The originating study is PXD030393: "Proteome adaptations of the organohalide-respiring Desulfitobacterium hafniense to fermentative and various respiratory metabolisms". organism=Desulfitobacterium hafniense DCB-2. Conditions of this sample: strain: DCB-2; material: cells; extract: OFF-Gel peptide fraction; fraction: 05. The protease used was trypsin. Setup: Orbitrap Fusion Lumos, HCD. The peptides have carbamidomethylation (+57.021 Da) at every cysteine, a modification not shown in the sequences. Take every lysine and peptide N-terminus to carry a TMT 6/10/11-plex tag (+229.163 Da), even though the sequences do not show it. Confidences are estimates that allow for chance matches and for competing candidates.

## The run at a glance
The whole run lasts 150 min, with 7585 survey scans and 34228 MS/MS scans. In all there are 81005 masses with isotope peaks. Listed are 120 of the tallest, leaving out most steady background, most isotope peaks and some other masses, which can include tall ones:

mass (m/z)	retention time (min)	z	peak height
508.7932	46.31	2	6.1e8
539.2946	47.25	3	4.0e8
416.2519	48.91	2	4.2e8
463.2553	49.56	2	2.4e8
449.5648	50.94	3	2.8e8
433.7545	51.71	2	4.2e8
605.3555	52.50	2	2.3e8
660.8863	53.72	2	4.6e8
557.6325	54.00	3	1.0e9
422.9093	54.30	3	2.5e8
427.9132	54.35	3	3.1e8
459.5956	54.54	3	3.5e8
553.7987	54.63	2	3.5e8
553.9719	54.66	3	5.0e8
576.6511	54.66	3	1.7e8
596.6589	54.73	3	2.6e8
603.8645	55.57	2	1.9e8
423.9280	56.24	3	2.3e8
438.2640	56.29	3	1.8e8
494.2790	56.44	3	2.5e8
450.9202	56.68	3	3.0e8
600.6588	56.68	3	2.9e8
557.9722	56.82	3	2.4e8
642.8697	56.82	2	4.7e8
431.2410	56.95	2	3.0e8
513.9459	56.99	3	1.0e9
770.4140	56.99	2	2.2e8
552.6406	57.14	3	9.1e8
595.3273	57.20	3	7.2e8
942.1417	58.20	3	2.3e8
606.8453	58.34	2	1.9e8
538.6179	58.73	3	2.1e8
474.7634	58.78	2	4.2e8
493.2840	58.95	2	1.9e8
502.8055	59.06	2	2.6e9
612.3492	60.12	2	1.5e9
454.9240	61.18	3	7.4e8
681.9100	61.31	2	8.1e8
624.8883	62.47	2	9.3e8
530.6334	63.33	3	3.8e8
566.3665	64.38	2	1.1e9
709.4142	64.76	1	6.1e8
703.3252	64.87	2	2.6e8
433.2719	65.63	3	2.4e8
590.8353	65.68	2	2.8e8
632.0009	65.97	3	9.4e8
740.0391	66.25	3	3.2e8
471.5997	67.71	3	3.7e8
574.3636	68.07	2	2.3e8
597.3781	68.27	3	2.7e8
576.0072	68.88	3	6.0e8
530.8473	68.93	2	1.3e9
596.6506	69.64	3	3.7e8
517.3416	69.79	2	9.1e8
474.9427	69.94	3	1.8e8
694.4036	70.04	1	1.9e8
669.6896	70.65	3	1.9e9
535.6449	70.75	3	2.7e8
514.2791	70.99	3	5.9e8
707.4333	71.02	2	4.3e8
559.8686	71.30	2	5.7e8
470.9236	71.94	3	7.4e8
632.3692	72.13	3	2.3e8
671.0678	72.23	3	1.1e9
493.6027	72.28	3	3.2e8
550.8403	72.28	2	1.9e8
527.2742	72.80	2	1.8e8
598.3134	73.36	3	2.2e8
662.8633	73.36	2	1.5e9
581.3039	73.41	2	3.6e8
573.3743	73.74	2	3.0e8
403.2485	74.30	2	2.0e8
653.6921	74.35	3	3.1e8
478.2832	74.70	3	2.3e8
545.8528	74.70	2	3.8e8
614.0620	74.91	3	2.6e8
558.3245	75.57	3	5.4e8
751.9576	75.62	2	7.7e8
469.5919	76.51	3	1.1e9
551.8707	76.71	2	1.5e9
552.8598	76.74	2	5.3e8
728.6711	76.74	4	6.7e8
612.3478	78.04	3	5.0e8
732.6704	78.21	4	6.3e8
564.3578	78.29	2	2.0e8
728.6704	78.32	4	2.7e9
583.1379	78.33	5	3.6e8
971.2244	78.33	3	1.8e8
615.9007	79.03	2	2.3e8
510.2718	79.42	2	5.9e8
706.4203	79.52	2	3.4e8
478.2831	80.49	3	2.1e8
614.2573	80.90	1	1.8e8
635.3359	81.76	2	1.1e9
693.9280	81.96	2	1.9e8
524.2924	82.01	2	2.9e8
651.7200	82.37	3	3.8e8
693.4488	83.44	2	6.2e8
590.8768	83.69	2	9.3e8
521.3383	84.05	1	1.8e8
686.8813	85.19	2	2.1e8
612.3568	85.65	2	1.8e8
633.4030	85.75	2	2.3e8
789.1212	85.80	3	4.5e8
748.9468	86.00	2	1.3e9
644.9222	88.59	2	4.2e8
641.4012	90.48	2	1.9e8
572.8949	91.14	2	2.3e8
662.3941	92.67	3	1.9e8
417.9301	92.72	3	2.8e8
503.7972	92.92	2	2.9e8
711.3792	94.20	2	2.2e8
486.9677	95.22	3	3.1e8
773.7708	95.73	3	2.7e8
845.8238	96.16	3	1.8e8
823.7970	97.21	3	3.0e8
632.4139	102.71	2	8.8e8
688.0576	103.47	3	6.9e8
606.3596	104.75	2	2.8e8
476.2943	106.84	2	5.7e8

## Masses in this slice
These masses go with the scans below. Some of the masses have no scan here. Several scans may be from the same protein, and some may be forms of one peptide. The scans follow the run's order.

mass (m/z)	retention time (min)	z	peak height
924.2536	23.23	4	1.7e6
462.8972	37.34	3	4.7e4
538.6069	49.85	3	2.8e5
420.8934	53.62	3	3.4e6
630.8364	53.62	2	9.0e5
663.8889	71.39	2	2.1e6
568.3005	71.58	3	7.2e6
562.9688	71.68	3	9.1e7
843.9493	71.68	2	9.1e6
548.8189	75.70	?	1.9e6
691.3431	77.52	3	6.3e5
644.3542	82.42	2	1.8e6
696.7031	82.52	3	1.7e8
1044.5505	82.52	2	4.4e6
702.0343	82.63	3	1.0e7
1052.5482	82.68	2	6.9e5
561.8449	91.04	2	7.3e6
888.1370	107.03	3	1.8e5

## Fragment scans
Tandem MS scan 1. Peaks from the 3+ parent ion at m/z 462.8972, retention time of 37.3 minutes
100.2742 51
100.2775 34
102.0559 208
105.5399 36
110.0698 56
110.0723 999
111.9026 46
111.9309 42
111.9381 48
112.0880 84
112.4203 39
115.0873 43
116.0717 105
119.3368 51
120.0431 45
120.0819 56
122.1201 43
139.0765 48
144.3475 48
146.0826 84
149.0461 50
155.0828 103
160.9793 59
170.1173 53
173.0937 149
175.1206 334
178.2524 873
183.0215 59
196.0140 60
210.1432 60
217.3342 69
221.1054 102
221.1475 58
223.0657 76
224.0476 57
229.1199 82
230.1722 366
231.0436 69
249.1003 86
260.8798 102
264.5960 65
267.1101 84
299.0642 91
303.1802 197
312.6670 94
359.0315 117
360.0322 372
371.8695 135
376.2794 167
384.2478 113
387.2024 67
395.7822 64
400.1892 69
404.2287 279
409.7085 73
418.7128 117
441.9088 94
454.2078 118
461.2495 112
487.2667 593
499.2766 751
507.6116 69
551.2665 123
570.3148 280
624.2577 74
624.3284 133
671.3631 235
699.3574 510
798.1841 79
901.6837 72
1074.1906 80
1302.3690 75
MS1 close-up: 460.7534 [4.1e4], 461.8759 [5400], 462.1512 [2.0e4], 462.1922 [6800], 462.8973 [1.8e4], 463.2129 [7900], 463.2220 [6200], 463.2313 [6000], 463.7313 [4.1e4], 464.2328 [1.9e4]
Candidate peptides:
#1 PGDAEHM(ox)TQR, probability 99%
Interpreted peaks: Imm-E = 102.06 | Imm-H = 110.07 | Imm-R-NH3 = 112.09 | y1 = 175.12 | whole tag = 230.17 | y2 = 303.18 | b2 = 384.25 | y3-NH3 = 387.20 | y3 = 404.23 | b6-H2O(2+) = 409.71 | b6(2+) = 418.71 | y4-CH4SO = 487.27 | b3 = 499.28 | y4 = 551.27 | b4 = 570.31 | y5-CH4SO = 624.33 | a5 = 671.36 | b5 = 699.36

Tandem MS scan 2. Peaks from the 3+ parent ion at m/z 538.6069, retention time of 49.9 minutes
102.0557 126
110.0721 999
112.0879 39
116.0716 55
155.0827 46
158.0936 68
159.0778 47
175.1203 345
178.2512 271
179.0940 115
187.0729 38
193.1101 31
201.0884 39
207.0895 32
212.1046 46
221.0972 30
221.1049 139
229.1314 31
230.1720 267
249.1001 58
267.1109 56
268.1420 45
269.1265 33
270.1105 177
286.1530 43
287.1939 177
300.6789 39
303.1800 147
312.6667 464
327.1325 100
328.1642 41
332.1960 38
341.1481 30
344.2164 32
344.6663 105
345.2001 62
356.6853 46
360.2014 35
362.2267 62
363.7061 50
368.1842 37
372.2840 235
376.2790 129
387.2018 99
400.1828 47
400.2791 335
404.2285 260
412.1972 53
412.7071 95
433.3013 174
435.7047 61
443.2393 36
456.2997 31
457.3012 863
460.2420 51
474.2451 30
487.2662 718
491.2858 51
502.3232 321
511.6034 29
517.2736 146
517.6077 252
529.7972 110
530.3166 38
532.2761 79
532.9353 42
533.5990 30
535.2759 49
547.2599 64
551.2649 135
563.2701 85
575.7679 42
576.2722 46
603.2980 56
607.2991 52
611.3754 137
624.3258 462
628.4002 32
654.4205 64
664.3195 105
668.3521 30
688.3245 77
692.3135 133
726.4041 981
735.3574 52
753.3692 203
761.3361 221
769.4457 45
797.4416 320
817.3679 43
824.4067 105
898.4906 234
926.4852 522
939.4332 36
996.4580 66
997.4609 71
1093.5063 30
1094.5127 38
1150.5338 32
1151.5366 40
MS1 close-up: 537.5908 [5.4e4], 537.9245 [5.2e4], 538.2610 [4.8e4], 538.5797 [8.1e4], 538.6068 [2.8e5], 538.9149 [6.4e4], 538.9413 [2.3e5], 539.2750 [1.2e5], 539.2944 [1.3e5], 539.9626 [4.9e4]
Relative to scan 1, this peptide measures about 227.13 Da heavier. The peaks in common include scan 1's y1, y2, y3 and y4. Moved by the same mass, divided by the ion's charge: scan 1's b2 to 611.38 (b5 here), b3 to 726.40 (b6 here), b4 to 797.44 (b7 here), b5 to 926.49 (b8 here), b6(2+) to 532.28 (b9(2+) here).
Candidate peptides:
#1 GIGPGDAEHM(ox)TQR, probability 99%
Interpreted peaks: Imm-E = 102.06 | Imm-H = 110.07 | Imm-R-NH3 = 112.09 | int(GP) = 155.08 | y1-NH3 = 158.09 | int(DA-CO) = 159.08 | y1 = 175.12 | int(DA) = 187.07 | int(AE) = 201.09 | int(GPG) = 212.10 | whole tag = 230.17 | int(EH-H2O) = 249.10 | int(EH) = 267.11 | int(PGD) = 270.11 | y2-NH3 = 286.15 | b1 = 287.19 | y2 = 303.18 | y5-CH4SO(2+) = 312.67 | int(GPGD) = 327.13 | int(PGDA) = 341.15 | y5(2+) = 344.67 | a2 = 372.28 | y3-NH3 = 387.20 | y6-H2O(2+) = 400.18 | b2 = 400.28 | y3 = 404.23 | y7-H2O(2+) = 435.70 | b3 = 457.30 | y4-CH4SO = 487.27 | precursor-CH4SO(3+) = 517.27 | precursor-CH4SO(3+) M+1 = 517.61 | b9(2+) = 532.28 | precursor-NH3(3+) = 532.94 | y4 = 551.26 | b5 = 611.38 | y5-CH4SO = 624.33 | y5 = 688.32 | b6 = 726.40 | y6-CH4SO = 753.37 | a7 = 769.45 | b7 = 797.44 | y6 = 817.37 | y7-CH4SO = 824.41 | a8 = 898.49 | b8 = 926.49 | y8-CH4SO = 939.43 | y9-CH4SO = 996.46 | y9-CH4SO M+1 = 997.46 | y10-CH4SO = 1093.51 | y10-CH4SO M+1 = 1094.51 | y11-CH4SO = 1150.53 | y11-CH4SO M+1 = 1151.54

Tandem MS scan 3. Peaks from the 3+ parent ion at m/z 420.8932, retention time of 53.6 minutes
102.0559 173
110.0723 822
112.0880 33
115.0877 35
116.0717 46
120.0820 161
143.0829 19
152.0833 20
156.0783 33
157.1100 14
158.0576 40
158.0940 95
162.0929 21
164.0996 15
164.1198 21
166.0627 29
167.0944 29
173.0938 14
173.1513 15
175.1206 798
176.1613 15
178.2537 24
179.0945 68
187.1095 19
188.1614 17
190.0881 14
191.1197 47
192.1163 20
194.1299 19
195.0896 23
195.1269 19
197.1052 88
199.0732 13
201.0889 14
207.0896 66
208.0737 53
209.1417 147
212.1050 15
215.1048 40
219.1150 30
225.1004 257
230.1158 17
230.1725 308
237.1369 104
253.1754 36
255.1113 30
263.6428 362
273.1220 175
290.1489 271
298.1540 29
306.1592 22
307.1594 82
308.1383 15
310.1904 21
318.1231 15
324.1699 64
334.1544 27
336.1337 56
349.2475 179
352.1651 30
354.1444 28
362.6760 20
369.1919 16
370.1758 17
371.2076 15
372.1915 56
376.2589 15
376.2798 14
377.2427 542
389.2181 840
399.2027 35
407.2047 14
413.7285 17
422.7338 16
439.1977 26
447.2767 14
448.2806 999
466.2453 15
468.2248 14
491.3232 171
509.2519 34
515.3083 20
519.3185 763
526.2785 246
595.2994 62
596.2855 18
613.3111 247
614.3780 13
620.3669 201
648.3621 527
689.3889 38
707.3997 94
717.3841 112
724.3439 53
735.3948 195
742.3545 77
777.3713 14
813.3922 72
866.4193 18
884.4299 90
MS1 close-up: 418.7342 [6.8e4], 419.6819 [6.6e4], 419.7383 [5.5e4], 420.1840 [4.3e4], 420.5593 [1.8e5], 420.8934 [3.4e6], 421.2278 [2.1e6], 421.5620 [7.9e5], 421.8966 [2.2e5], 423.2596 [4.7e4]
Candidate peptides:
#1 FAAESHVDR, probability 99%
Interpreted peaks: Imm-E = 102.06 | Imm-H = 110.07 | Imm-R-NH3 = 112.09 | int(AA-CO) = 115.09 | Imm-F = 120.08 | int(AA) = 143.08 | y1-H2O = 157.11 | y1-NH3 = 158.09 | int(AE-CO) = 173.09 | y1 = 175.12 | int(VD-CO) = 187.11 | int(SH-CO) = 197.11 | int(AE) = 201.09 | int(SH-H2O) = 207.09 | int(HV-CO) = 209.14 | int(VD) = 215.10 | int(SH) = 225.10 | whole tag = 230.17 | int(HV) = 237.14 | y4(2+) = 263.64 | y2-NH3 = 273.12 | y2 = 290.15 | y5-H2O(2+) = 298.15 | int(SHV-H2O) = 306.16 | y5(2+) = 307.16 | int(SHV) = 324.17 | int(ESH-H2O) = 336.13 | a1 = 349.25 | int(HVD) = 352.17 | int(ESH) = 354.14 | y6-H2O(2+) = 362.68 | y3-H2O = 371.21 | y3-NH3 = 372.19 | b1 = 377.24 | y3 = 389.22 | y7(2+) = 407.20 | int(SHVD) = 439.20 | b2 = 448.28 | a3 = 491.32 | y4-NH3 = 509.25 | b3 = 519.32 | y4 = 526.28 | y5-H2O = 595.30 | y5-NH3 = 596.29 | y5 = 613.31 | a4 = 620.37 | b4 = 648.36 | a5 = 707.40 | b5-H2O = 717.38 | y6-H2O = 724.34 | b5 = 735.39 | y6 = 742.35 | y7 = 813.39 | y8-H2O = 866.42 | y8 = 884.43

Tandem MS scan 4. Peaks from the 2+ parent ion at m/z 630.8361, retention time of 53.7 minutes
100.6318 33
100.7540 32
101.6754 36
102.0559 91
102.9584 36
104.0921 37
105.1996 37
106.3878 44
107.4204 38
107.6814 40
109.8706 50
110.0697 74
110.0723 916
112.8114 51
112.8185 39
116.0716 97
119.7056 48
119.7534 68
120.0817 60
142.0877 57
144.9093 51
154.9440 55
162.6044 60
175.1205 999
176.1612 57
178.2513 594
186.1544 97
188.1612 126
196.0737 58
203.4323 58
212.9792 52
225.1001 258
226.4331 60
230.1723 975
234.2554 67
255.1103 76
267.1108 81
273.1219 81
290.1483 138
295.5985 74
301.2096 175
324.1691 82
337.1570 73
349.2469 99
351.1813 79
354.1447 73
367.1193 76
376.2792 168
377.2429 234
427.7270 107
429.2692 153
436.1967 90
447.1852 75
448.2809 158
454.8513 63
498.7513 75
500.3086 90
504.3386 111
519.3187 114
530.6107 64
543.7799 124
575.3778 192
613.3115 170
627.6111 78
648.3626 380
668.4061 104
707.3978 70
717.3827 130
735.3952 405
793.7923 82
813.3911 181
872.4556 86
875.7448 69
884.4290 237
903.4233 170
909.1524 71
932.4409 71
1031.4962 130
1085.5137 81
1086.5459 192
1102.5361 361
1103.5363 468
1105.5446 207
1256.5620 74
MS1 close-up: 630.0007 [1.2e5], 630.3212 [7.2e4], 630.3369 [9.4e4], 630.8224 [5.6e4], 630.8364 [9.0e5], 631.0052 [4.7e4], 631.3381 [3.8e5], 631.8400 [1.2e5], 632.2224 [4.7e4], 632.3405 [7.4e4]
The same neutral mass as scan 3, at another charge and at about the same time. The peaks in common include scan 3's b3, b4, b5, y1, y2, y5, y7 and y8.
Candidate peptides:
#1 FAAESHVDR, probability 99%
Interpreted peaks: Imm-E = 102.06 | Imm-H = 110.07 | Imm-F = 120.08 | y1 = 175.12 | whole tag = 230.17 | y2-NH3 = 273.12 | y2 = 290.15 | int(SHV) = 324.17 | a1 = 349.25 | int(ESH) = 354.14 | b1 = 377.24 | b6-H2O(2+) = 427.73 | b2 = 448.28 | b3 = 519.32 | b8(2+) = 543.78 | y5 = 613.31 | b4 = 648.36 | a5 = 707.40 | b5-H2O = 717.38 | b5 = 735.40 | y7 = 813.39 | b6 = 872.46 | y8 = 884.43 | b8 = 1086.55

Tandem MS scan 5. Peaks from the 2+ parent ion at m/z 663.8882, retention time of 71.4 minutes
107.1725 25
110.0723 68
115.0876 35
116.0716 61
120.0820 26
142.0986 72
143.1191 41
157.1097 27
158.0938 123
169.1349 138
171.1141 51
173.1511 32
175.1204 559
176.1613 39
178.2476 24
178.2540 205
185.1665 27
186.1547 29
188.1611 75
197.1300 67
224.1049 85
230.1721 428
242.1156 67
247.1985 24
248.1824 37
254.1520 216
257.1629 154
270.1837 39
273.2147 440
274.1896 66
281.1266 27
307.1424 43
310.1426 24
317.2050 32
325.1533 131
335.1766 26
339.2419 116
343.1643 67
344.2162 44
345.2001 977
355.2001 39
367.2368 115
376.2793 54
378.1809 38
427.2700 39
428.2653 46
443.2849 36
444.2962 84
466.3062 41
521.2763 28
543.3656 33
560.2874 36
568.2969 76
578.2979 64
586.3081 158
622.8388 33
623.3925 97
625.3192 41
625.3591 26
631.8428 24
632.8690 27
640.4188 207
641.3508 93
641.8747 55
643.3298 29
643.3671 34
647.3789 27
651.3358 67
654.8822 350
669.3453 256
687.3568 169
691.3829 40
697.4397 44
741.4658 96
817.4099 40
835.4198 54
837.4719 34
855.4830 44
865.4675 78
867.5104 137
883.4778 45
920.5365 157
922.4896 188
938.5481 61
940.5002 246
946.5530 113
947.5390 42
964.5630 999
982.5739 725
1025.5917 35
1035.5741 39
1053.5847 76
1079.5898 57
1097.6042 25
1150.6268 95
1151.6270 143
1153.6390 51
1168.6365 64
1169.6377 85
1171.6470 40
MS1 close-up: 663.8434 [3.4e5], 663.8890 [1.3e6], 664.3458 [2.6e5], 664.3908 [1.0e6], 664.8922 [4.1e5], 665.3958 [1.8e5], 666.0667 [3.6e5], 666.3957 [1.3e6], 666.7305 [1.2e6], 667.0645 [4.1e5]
Candidate peptides:
#1 DP(ox)QTPVGIVR, probability 70%
Interpreted peaks: int(GI-CO) = 143.12 | y1-H2O = 157.11 | y1-NH3 = 158.09 | int(PV-CO) = 169.13 | int(GI) = 171.11 | y1 = 175.12 | int(PV) = 197.13 | whole tag = 230.17 | int(P(ox)Q) = 242.12 | int(PVG) = 254.15 | y2-NH3 = 257.16 | int(VGI) = 270.18 | y2 = 274.19 | a1 = 317.21 | int(P(ox)QT-H2O) = 325.15 | int(P(ox)QT) = 343.16 | b1 = 345.20 | int(TPVG) = 355.20 | int(PVGI) = 367.24 | y4-NH3 = 427.27 | y4 = 444.30 | int(PVGIV) = 466.31 | y5 = 543.37 | b3-H2O = 568.30 | b3 = 586.31 | y6-NH3 = 623.39 | y6 = 640.42 | precursor-H2O(2+) = 654.88 | b4-H2O = 669.35 | b4 = 687.36 | y7 = 741.47 | a6 = 855.48 | b6-H2O = 865.47 | b6 = 883.48 | b7-H2O = 922.49 | b7 = 940.50 | y9-H2O = 964.56 | y9 = 982.57 | a8 = 1025.59 | b8-H2O = 1035.57 | b8 = 1053.58

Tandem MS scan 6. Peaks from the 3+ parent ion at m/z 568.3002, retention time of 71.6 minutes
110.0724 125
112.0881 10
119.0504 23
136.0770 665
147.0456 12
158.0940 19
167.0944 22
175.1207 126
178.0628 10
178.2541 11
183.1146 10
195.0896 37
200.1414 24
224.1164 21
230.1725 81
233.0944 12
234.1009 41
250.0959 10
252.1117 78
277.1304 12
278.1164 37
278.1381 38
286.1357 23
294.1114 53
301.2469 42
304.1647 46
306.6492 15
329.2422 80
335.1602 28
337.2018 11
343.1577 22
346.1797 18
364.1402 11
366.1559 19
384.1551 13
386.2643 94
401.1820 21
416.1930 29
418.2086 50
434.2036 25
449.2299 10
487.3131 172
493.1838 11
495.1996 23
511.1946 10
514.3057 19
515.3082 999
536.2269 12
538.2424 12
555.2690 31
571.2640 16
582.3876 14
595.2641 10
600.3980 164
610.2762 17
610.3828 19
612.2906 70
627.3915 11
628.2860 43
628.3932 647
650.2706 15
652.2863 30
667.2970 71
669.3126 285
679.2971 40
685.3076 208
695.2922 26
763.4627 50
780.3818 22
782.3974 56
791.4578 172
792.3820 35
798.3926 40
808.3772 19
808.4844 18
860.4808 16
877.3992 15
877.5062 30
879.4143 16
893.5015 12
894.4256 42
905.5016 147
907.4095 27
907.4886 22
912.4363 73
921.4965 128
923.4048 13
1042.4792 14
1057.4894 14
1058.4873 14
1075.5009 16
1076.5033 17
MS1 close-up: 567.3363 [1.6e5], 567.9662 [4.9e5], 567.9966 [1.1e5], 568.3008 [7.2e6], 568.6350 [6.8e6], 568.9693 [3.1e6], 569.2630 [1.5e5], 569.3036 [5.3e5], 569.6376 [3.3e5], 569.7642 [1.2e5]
Candidate peptides: no confident match

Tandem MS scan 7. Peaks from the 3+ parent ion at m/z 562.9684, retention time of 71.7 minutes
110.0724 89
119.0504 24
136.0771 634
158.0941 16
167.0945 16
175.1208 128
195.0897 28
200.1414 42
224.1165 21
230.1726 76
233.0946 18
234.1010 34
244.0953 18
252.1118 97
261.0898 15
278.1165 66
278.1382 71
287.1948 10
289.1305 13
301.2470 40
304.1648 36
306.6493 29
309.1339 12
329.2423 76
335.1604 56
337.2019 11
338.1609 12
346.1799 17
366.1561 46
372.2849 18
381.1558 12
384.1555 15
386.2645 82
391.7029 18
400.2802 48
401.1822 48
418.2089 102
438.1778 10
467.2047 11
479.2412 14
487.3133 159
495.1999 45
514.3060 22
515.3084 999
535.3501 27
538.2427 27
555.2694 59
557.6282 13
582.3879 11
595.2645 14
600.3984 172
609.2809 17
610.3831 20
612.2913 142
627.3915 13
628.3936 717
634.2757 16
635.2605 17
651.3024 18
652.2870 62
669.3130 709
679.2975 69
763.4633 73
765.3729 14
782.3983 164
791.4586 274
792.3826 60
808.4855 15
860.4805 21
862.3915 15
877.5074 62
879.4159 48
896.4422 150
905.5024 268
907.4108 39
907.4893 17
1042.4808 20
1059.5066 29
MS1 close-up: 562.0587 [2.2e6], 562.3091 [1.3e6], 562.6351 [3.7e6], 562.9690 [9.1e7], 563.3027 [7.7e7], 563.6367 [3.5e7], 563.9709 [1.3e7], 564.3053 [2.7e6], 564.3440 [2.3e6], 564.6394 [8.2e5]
Candidate peptides:
#1 VGEIYNIGGHNER, probability 99%
Interpreted peaks: Imm-H = 110.07 | Imm-Y = 136.08 | y1-NH3 = 158.09 | int(GH-CO) = 167.09 | y1 = 175.12 | int(GH) = 195.09 | int(HN-CO) = 224.12 | whole tag = 230.17 | int(NE) = 244.10 | int(HN) = 252.11 | int(YN) = 278.12 | y4(2+) = 278.14 | a1 = 301.25 | y2 = 304.16 | y5(2+) = 306.65 | int(GHN) = 309.13 | b1 = 329.24 | y6(2+) = 335.16 | int(GGHN) = 366.16 | int(HNE) = 381.16 | b2 = 386.26 | y7(2+) = 391.70 | y3-NH3 = 401.18 | y3 = 418.21 | int(GHNE) = 438.18 | a3 = 487.31 | b3 = 515.31 | y4-NH3 = 538.24 | y4 = 555.27 | y5-NH3 = 595.26 | a4 = 600.40 | b4-H2O = 610.38 | y5 = 612.29 | b4 = 628.39 | y6-H2O = 651.30 | y6-NH3 = 652.29 | y6 = 669.31 | a5 = 763.46 | y7-NH3 = 765.37 | y7 = 782.40 | b5 = 791.46 | a6 = 877.51 | y8-NH3 = 879.42 | y8 = 896.44 | b6 = 905.50 | y9-NH3 = 1042.48 | y9 = 1059.51

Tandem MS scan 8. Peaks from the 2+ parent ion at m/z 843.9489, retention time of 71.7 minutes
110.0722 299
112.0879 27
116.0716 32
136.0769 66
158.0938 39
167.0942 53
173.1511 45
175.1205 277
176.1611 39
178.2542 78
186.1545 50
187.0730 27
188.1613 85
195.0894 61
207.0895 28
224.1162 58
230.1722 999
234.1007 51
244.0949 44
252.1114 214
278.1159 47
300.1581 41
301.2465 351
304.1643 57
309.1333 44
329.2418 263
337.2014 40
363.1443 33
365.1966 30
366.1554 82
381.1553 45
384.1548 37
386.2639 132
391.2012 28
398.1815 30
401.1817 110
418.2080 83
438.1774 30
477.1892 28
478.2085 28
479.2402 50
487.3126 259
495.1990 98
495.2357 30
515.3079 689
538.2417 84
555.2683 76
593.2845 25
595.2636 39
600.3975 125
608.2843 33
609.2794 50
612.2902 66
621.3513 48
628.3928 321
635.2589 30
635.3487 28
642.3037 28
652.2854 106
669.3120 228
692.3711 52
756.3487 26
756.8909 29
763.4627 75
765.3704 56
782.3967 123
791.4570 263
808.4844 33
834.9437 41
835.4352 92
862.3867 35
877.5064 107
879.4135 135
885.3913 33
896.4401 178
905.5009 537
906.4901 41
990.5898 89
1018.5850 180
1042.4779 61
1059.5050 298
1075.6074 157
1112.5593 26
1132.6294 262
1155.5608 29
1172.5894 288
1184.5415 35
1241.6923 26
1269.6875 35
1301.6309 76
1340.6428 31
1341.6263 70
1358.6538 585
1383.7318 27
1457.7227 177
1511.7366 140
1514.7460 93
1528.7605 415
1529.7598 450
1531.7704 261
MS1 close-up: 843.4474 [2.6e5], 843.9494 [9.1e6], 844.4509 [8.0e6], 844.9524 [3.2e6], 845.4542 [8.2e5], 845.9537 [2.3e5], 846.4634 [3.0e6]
The same neutral mass as scan 7, in a different charge state and at about the same time. Shared peaks include scan 7's y2, y3, y4, y5, y6, y7, y8 and y9.
Candidate peptides:
#1 VGEIYNIGGHNER, probability 99%
Interpreted peaks: Imm-H = 110.07 | Imm-R-NH3 = 112.09 | Imm-Y = 136.08 | y1-NH3 = 158.09 | int(GH-CO) = 167.09 | y1 = 175.12 | int(GE) = 187.07 | int(GH) = 195.09 | int(HN-CO) = 224.12 | whole tag = 230.17 | int(NE) = 244.09 | int(HN) = 252.11 | int(YN) = 278.12 | int(GEI) = 300.16 | a1 = 301.25 | y2 = 304.16 | int(GHN) = 309.13 | b1 = 329.24 | int(HNE-H2O) = 363.14 | int(IGGH) = 365.20 | int(GGHN) = 366.16 | int(HNE) = 381.16 | b2 = 386.26 | int(IYN) = 391.20 | y3-NH3 = 401.18 | y3 = 418.21 | int(GHNE) = 438.18 | a3 = 487.31 | b3 = 515.31 | y4-NH3 = 538.24 | y4 = 555.27 | y5-NH3 = 595.26 | a4 = 600.40 | y5 = 612.29 | b4 = 628.39 | b10(2+) = 635.35 | y6-NH3 = 652.29 | y6 = 669.31 | b11(2+) = 692.37 | b12(2+) = 756.89 | a5 = 763.46 | y7-NH3 = 765.37 | y7 = 782.40 | b5 = 791.46 | precursor-H2O(2+) = 834.94 | precursor-NH3(2+) = 835.44 | a6 = 877.51 | y8-NH3 = 879.41 | y8 = 896.44 | b6 = 905.50 | a7 = 990.59 | b7 = 1018.59 | y9-NH3 = 1042.48 | y9 = 1059.51 | b8 = 1075.61 | b9 = 1132.63 | y10-NH3 = 1155.56 | y10 = 1172.59 | a10 = 1241.69 | b10 = 1269.69 | y11 = 1301.63 | y12-H2O = 1340.64 | y12-NH3 = 1341.63 | y12 = 1358.65 | b11 = 1383.73

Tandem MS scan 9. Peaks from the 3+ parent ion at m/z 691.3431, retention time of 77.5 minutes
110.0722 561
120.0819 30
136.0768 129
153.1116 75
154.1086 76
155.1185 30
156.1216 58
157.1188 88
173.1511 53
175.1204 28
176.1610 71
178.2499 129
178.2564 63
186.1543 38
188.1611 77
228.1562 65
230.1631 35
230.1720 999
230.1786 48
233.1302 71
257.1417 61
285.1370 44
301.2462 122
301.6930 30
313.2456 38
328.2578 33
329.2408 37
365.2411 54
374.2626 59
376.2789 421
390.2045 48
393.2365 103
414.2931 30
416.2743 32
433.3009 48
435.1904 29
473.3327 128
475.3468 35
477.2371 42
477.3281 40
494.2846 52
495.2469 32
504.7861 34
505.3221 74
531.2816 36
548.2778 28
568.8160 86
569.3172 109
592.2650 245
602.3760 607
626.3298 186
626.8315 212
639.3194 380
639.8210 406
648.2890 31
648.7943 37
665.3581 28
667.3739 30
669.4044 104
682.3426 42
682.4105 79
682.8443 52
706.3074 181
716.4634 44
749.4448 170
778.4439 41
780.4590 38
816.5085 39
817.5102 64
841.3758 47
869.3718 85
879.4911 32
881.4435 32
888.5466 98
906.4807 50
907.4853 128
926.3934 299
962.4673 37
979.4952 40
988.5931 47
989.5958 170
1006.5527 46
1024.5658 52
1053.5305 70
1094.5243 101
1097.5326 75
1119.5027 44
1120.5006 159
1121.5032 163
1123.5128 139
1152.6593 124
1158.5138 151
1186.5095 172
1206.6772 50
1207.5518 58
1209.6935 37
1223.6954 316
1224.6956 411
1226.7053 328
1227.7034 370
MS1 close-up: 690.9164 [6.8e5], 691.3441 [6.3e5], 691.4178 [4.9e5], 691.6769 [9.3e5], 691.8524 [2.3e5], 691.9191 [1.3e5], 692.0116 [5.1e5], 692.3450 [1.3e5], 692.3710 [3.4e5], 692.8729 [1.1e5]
Candidate peptides:
#1 CSN(deam)NYGPYHFPEK, probability 98%
Interpreted peaks: Imm-H = 110.07 | Imm-F = 120.08 | Imm-Y = 136.08 | whole tag = 230.17 | y3(2+) = 301.69 | y1 = 376.28 | b1 = 390.20 | b2 = 477.24 | y2 = 505.32 | b3 = 592.27 | y3 = 602.38 | b4 = 706.31 | y4 = 749.44 | a5 = 841.38 | b5 = 869.37 | b6 = 926.39 | a8 = 1158.51 | b8 = 1186.51

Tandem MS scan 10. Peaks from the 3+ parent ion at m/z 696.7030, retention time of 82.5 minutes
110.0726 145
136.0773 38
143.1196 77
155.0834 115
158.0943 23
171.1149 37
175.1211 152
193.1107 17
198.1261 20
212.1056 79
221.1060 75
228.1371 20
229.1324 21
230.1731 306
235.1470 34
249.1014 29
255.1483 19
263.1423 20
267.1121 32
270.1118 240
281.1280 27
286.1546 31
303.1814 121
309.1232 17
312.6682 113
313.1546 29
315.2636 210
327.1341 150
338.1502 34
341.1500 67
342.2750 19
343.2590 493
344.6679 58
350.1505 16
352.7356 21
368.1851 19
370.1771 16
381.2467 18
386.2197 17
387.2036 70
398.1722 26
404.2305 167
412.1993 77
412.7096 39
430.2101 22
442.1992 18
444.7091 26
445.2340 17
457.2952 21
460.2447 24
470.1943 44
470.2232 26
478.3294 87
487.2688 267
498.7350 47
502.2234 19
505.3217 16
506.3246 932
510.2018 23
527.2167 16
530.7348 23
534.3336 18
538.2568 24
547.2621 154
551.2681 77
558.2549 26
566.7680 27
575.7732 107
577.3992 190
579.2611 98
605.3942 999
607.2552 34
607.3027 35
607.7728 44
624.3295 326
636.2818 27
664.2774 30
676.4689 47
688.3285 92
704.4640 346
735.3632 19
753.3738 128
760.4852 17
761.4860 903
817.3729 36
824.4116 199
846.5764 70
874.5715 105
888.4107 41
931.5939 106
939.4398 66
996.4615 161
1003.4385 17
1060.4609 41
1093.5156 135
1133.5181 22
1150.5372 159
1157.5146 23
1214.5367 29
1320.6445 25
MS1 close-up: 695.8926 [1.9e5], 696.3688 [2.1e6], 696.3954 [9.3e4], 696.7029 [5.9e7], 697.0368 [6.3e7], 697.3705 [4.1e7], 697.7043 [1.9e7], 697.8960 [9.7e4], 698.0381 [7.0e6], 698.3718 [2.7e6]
Relative to scan 2, the neutral mass is about 474.29 Da heavier. The peaks in common include scan 2's y1, y2, y3, y4, y5, y5(2+) and y6. Moved by the same mass: that scan's b1 to 761.49 (b5 here), b2 to 874.57 (b6 here), b3 to 931.59 (b7 here).
Candidate peptides:
#1 IYVVGIGPGDAEHM(ox)TQR, probability 99%
Interpreted peaks: Imm-H = 110.07 | Imm-Y = 136.08 | int(GI-CO) = 143.12 | int(GP) = 155.08 | y1-NH3 = 158.09 | int(GI) = 171.11 | y1 = 175.12 | int(GPG) = 212.11 | int(GIG) = 228.14 | whole tag = 230.17 | int(YV-CO) = 235.15 | int(EH-H2O) = 249.10 | int(YV) = 263.14 | int(EH) = 267.11 | int(PGD) = 270.11 | y2-NH3 = 286.15 | y2 = 303.18 | y5-CH4SO(2+) = 312.67 | a1 = 315.26 | int(GPGD) = 327.13 | int(AEH) = 338.15 | int(PGDA) = 341.15 | b1 = 343.26 | y5(2+) = 344.67 | y3-H2O = 386.22 | y3-NH3 = 387.20 | y3 = 404.23 | y7-CH4SO(2+) = 412.71 | y7(2+) = 444.71 | int(PGDAE) = 470.19 | y8-CH4SO(2+) = 470.22 | a2 = 478.33 | y4-CH4SO = 487.27 | y9-CH4SO(2+) = 498.74 | y8(2+) = 502.22 | b2 = 506.32 | y9(2+) = 530.73 | y10-CH4SO(2+) = 547.26 | y4 = 551.27 | y11-CH4SO(2+) = 575.77 | a3 = 577.40 | y10(2+) = 579.26 | b3 = 605.39 | int(PGDAEH) = 607.26 | y11(2+) = 607.77 | y5-CH4SO = 624.33 | a4 = 676.47 | y5 = 688.33 | b4 = 704.46 | y6-CH4SO = 753.37 | b5 = 761.49 | y6 = 817.37 | y7-CH4SO = 824.41 | a6 = 846.58 | b6 = 874.57 | y7 = 888.41 | b7 = 931.59 | y8-CH4SO = 939.44 | y9-CH4SO = 996.46 | y8 = 1003.44 | y9 = 1060.46 | y10-CH4SO = 1093.52 | y11-CH4SO = 1150.54 | y10 = 1157.51 | y11 = 1214.54 | y13-CH4SO = 1320.64

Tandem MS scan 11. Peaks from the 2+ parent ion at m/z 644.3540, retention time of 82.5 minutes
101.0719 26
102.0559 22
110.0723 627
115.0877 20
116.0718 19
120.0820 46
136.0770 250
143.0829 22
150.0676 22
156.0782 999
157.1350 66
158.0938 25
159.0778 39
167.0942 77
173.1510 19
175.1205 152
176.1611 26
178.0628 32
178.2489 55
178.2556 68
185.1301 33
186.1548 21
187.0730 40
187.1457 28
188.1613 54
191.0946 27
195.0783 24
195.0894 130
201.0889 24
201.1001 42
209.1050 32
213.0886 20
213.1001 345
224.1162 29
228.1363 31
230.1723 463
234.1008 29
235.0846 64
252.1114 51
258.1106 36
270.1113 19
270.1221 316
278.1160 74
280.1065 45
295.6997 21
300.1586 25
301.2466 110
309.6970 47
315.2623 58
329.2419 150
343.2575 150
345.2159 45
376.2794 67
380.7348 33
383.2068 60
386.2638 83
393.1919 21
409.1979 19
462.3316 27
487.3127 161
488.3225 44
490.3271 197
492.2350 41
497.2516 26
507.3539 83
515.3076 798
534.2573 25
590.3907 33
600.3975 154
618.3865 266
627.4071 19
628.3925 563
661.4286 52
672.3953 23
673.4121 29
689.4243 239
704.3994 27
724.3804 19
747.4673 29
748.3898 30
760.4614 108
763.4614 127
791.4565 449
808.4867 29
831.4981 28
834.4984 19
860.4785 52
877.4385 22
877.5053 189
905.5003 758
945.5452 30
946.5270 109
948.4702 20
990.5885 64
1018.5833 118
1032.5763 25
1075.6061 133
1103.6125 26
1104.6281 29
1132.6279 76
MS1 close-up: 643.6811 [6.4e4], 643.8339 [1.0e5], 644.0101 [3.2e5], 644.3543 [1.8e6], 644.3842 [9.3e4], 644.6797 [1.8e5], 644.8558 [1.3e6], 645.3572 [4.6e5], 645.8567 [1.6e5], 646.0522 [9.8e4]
Compared with scan 8, this peptide measures about 399.19 Da lighter. Shared peaks include that scan's b2, b3, b4, b5, b6, b7, b8 and b9. Shifted by that mass: scan 8's y4 to 156.08 (y1 here), y5 to 213.10 (y2 here), y6 to 270.12 (y3 here), y7 to 383.21 (y4 here), y8 to 497.25 (y5 here).
Candidate peptides:
#1 VGEIYNIGGH, probability 99%
Interpreted peaks: Imm-E = 102.06 | Imm-H = 110.07 | Imm-Y = 136.08 | y1 = 156.08 | int(GE-CO) = 159.08 | int(GE) = 187.07 | y2-H2O = 195.09 | y2 = 213.10 | int(NI) = 228.14 | whole tag = 230.17 | y3-H2O = 252.11 | y3 = 270.12 | int(YN) = 278.12 | int(GEI) = 300.16 | a1 = 301.25 | b1 = 329.24 | y4 = 383.21 | b2 = 386.26 | a3 = 487.31 | y5 = 497.25 | b3 = 515.31 | a4 = 600.40 | b4 = 628.39 | a5 = 763.46 | b5 = 791.46 | a6 = 877.51 | b6 = 905.50 | a7 = 990.59 | b7 = 1018.58 | b8 = 1075.61 | a9 = 1104.63 | b9 = 1132.63

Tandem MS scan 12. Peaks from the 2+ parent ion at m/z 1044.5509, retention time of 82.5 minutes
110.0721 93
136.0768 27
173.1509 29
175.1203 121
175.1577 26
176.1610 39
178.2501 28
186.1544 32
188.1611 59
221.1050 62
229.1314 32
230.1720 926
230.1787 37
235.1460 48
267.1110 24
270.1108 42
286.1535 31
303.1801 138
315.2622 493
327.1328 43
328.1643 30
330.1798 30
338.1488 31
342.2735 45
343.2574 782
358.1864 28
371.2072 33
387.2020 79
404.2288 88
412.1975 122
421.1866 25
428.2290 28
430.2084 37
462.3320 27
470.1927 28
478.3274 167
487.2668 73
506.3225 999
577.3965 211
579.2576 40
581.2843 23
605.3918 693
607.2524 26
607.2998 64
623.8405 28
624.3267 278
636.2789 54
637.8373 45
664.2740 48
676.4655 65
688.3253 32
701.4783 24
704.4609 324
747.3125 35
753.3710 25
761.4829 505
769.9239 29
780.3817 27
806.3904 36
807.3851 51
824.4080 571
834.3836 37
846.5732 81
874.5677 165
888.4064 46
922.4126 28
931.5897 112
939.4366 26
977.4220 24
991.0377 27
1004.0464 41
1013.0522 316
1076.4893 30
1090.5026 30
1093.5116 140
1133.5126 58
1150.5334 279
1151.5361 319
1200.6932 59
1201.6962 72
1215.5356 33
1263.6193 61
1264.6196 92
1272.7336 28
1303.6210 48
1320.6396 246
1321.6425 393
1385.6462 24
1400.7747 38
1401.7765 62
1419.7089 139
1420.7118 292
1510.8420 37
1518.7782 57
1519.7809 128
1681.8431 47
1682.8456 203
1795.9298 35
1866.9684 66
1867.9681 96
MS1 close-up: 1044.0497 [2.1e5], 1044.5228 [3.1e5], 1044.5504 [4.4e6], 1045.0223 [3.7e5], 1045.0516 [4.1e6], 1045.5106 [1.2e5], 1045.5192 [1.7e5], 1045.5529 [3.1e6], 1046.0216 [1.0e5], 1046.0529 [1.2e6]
Same neutral mass as scan 10, at another charge and at about the same time. Shared peaks include that scan's b6, b7, y1, y2, y3, y5, y7 and y10(2+).
Candidate peptides:
#1 IYVVGIGPGDAEHM(ox)TQR, probability 99%
Interpreted peaks: Imm-H = 110.07 | Imm-Y = 136.08 | y1 = 175.12 | whole tag = 230.17 | int(EH) = 267.11 | int(PGD) = 270.11 | y2-NH3 = 286.15 | y2 = 303.18 | a1 = 315.26 | int(GPGD) = 327.13 | int(AEH) = 338.15 | b1 = 343.26 | y3-NH3 = 387.20 | y3 = 404.23 | int(PGDAE) = 470.19 | a2 = 478.33 | y4-CH4SO = 487.27 | b2 = 506.32 | a3 = 577.40 | y10(2+) = 579.26 | b3 = 605.39 | int(PGDAEH) = 607.25 | y5-CH4SO = 624.33 | a4 = 676.47 | y5 = 688.33 | b4 = 704.46 | y6-CH4SO = 753.37 | b5 = 761.48 | y7-CH4SO = 824.41 | a6 = 846.57 | b6 = 874.57 | y7 = 888.41 | b7 = 931.59 | y8-CH4SO = 939.44 | y10-CH4SO = 1093.51 | y11-CH4SO = 1150.53 | y11-CH4SO M+1 = 1151.54 | b10 = 1200.69 | b10 M+1 = 1201.70 | y12-CH4SO = 1263.62 | y12-CH4SO M+1 = 1264.62 | y13-CH4SO = 1320.64 | y13-CH4SO M+1 = 1321.64 | b12 = 1400.77 | b12 M+1 = 1401.78 | y14-CH4SO = 1419.71 | y15-CH4SO = 1518.78 | y16-CH4SO = 1681.84

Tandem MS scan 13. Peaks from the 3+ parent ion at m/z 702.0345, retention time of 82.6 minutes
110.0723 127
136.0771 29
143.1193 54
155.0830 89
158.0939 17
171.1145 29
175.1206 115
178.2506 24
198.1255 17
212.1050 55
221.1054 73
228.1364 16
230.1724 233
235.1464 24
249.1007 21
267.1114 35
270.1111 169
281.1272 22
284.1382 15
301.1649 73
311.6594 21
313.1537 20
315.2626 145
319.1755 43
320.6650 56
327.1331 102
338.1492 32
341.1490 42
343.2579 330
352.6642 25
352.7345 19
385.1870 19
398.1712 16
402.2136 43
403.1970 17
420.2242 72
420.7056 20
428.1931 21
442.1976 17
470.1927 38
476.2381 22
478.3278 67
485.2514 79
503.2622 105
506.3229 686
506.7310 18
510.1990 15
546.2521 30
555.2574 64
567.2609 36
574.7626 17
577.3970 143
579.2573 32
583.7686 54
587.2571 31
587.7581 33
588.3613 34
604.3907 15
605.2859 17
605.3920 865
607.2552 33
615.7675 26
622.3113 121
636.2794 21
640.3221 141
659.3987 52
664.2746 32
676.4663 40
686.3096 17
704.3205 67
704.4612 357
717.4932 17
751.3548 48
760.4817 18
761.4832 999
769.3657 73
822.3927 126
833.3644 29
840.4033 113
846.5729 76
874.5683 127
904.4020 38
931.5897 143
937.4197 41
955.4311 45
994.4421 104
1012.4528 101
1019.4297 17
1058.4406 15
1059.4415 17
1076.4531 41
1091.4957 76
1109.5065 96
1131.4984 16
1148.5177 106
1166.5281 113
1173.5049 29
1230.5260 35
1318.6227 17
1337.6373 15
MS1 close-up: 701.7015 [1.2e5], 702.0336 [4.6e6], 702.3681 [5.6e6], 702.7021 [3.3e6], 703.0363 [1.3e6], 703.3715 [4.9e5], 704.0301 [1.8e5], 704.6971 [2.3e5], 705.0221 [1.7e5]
Against scan 12, the neutral mass is about 15.99 Da heavier. The peaks in common include that scan's b1, b2, b3, b4, b5, b6, b7 and y1. Moved by the same mass, divided by the ion's charge: that scan's y5 to 704.32, y7 to 904.40, y10(2+) to 587.26.
Candidate peptides:
#1 IYVVGIGPGDAEHM(diox)TQR, probability 90%
Interpreted peaks: Imm-H = 110.07 | Imm-Y = 136.08 | int(GI-CO) = 143.12 | int(GP) = 155.08 | y1-NH3 = 158.09 | int(GI) = 171.11 | y1 = 175.12 | int(GPG) = 212.11 | int(GIG) = 228.14 | whole tag = 230.17 | int(EH-H2O) = 249.10 | int(EH) = 267.11 | int(PGD) = 270.11 | a1 = 315.26 | int(GPGD) = 327.13 | int(AEH) = 338.15 | int(PGDA) = 341.15 | b1 = 343.26 | y5(2+) = 352.66 | int(PGDAE) = 470.19 | a2 = 478.33 | b2 = 506.32 | y4 = 567.26 | a3 = 577.40 | y10(2+) = 587.26 | y10(2+) M+1 = 587.76 | b3 = 605.39 | y11-NH3(2+) = 607.26 | y11(2+) = 615.77 | a4 = 676.47 | y5-H2O = 686.31 | y5 = 704.32 | b4 = 704.46 | b5 = 761.48 | y6 = 833.36 | a6 = 846.57 | b6 = 874.57 | y7 = 904.40 | b7 = 931.59 | y8 = 1019.43 | y9-H2O = 1058.44 | y9-H2O M+1 = 1059.44 | y9 = 1076.45 | y10 = 1173.50 | y11 = 1230.53

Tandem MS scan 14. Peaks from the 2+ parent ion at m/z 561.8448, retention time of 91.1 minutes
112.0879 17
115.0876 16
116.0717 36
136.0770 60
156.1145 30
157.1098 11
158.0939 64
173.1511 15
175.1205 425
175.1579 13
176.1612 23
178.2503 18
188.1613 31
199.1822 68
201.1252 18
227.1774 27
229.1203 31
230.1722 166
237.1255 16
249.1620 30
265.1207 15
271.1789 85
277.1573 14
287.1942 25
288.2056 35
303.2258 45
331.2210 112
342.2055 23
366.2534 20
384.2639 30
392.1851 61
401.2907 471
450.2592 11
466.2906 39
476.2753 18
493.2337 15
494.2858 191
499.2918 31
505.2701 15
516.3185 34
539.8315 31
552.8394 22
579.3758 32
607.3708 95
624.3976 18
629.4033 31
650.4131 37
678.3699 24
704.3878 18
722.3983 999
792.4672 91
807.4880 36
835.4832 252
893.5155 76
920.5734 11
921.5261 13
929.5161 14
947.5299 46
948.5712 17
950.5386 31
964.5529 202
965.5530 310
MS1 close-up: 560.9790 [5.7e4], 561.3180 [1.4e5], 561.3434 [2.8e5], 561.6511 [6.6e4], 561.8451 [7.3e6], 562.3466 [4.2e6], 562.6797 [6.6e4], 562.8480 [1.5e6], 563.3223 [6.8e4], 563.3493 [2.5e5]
Candidate peptides:
#1 TYIDLIR, probability 99%
Interpreted peaks: Imm-R-NH3 = 112.09 | Imm-Y = 136.08 | y1-H2O = 157.11 | y1-NH3 = 158.09 | y1 = 175.12 | int(LI-CO) = 199.18 | int(ID-CO) = 201.13 | int(LI) = 227.18 | int(ID) = 229.12 | whole tag = 230.17 | int(YI-CO) = 249.16 | y2-NH3 = 271.18 | int(YI) = 277.16 | y2 = 288.21 | a1 = 303.23 | b1 = 331.22 | int(IDL) = 342.21 | y3-NH3 = 384.26 | int(YID) = 392.19 | y3 = 401.29 | a2 = 466.29 | b2-H2O = 476.28 | b2 = 494.29 | y4-NH3 = 499.29 | int(YIDL) = 505.27 | y4 = 516.32 | precursor-H2O(2+) = 552.84 | a3 = 579.38 | b3 = 607.37 | y5 = 629.40 | b4-H2O = 704.39 | b4 = 722.40 | y6 = 792.47 | a5 = 807.49 | b5 = 835.48 | a6 = 920.57 | b6 = 948.57

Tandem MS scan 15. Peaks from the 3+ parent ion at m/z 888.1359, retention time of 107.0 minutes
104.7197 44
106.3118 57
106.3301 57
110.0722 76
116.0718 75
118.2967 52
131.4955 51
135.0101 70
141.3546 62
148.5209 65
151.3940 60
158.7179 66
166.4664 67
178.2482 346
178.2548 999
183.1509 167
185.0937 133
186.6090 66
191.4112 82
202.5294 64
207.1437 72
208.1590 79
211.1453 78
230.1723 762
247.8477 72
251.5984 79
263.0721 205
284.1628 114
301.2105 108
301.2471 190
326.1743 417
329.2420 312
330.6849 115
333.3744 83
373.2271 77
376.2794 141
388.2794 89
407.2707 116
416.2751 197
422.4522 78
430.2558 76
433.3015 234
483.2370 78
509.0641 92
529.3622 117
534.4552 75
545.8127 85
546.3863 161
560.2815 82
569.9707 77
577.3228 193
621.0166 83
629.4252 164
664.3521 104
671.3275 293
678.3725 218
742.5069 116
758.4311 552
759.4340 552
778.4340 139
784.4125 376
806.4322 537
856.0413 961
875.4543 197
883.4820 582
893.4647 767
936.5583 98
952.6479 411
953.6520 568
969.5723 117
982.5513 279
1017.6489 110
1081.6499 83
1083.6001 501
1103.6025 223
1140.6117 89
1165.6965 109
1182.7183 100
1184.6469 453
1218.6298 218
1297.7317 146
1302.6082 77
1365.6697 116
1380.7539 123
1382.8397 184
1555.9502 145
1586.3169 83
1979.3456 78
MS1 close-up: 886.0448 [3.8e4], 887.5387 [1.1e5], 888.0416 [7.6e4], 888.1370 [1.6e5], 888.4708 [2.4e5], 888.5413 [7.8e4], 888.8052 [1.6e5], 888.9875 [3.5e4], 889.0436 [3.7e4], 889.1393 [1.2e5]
Candidate peptides:
#1 AEFTQSPIDM(ox)LTTVVIGNSHTR, probability 99%
Interpreted peaks: Imm-H = 110.07 | whole tag = 230.17 | b1 = 301.21 | int(PID) = 326.17 | b2 = 430.26 | y4-NH3 = 483.24 | b3 = 577.32 | y6 = 671.33 | b4 = 678.37 | a5 = 778.43 | y7 = 784.41 | b5 = 806.43 | b6-H2O = 875.45 | y8 = 883.48 | b6 = 893.46 | y9 = 982.55 | y10 = 1083.60 | b8 = 1103.60 | y11 = 1184.65 | b9 = 1218.63 | y12 = 1297.73 | b10 = 1365.67

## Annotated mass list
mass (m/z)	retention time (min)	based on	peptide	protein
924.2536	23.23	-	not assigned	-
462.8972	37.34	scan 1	PGDAEHM(ox)TQR	Precorrin-3B C17-methyltransferase (B8G238)
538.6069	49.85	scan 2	GIGPGDAEHM(ox)TQR	Precorrin-3B C17-methyltransferase (B8G238)
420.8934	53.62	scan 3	FAAESHVDR	dTDP-glucose 4,6-dehydratase (B8FVR9)
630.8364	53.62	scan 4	FAAESHVDR	dTDP-glucose 4,6-dehydratase (B8FVR9)
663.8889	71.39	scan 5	DP(ox)QTPVGIVR (uncertain)	Precorrin-3B C17-methyltransferase (B8G238), if the peptide is right
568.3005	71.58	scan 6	not assigned	-
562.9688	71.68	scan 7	VGEIYNIGGHNER	dTDP-glucose 4,6-dehydratase (B8FVR9)
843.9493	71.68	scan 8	VGEIYNIGGHNER	dTDP-glucose 4,6-dehydratase (B8FVR9)
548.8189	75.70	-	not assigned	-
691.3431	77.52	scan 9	CSN(deam)NYGPYHFPEK	dTDP-glucose 4,6-dehydratase (B8FVR9)
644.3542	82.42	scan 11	VGEIYNIGGH	dTDP-glucose 4,6-dehydratase (B8FVR9)
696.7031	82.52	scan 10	IYVVGIGPGDAEHM(ox)TQR	Precorrin-3B C17-methyltransferase (B8G238)
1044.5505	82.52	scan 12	IYVVGIGPGDAEHM(ox)TQR	Precorrin-3B C17-methyltransferase (B8G238)
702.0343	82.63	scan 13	IYVVGIGPGDAEHM(diox)TQR	Precorrin-3B C17-methyltransferase (B8G238)
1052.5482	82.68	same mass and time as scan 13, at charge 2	IYVVGIGPGDAEHM(diox)TQR	Precorrin-3B C17-methyltransferase (B8G238)
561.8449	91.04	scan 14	TYIDLIR	Precorrin-3B C17-methyltransferase (B8G238)
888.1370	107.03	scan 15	AEFTQSPIDM(ox)LTTVVIGNSHTR	Precorrin-3B C17-methyltransferase (B8G238)

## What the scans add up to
- Scans 1, 2, 10, 12, 13, 14 and 15: 5 peptides of Precorrin-3B C17-methyltransferase (Dhaf_1300, B8G238). These scans cover residues 13-29, 45-51 and 218-239 of its 253 residues. Scan 5 may belong here too.
- Scans 3, 4, 7, 8, 9 and 11: 4 peptides of dTDP-glucose 4,6-dehydratase (Dhaf_4468, B8FVR9). These scans cover residues 81-89, 180-192 and 238-250 of its 337 residues.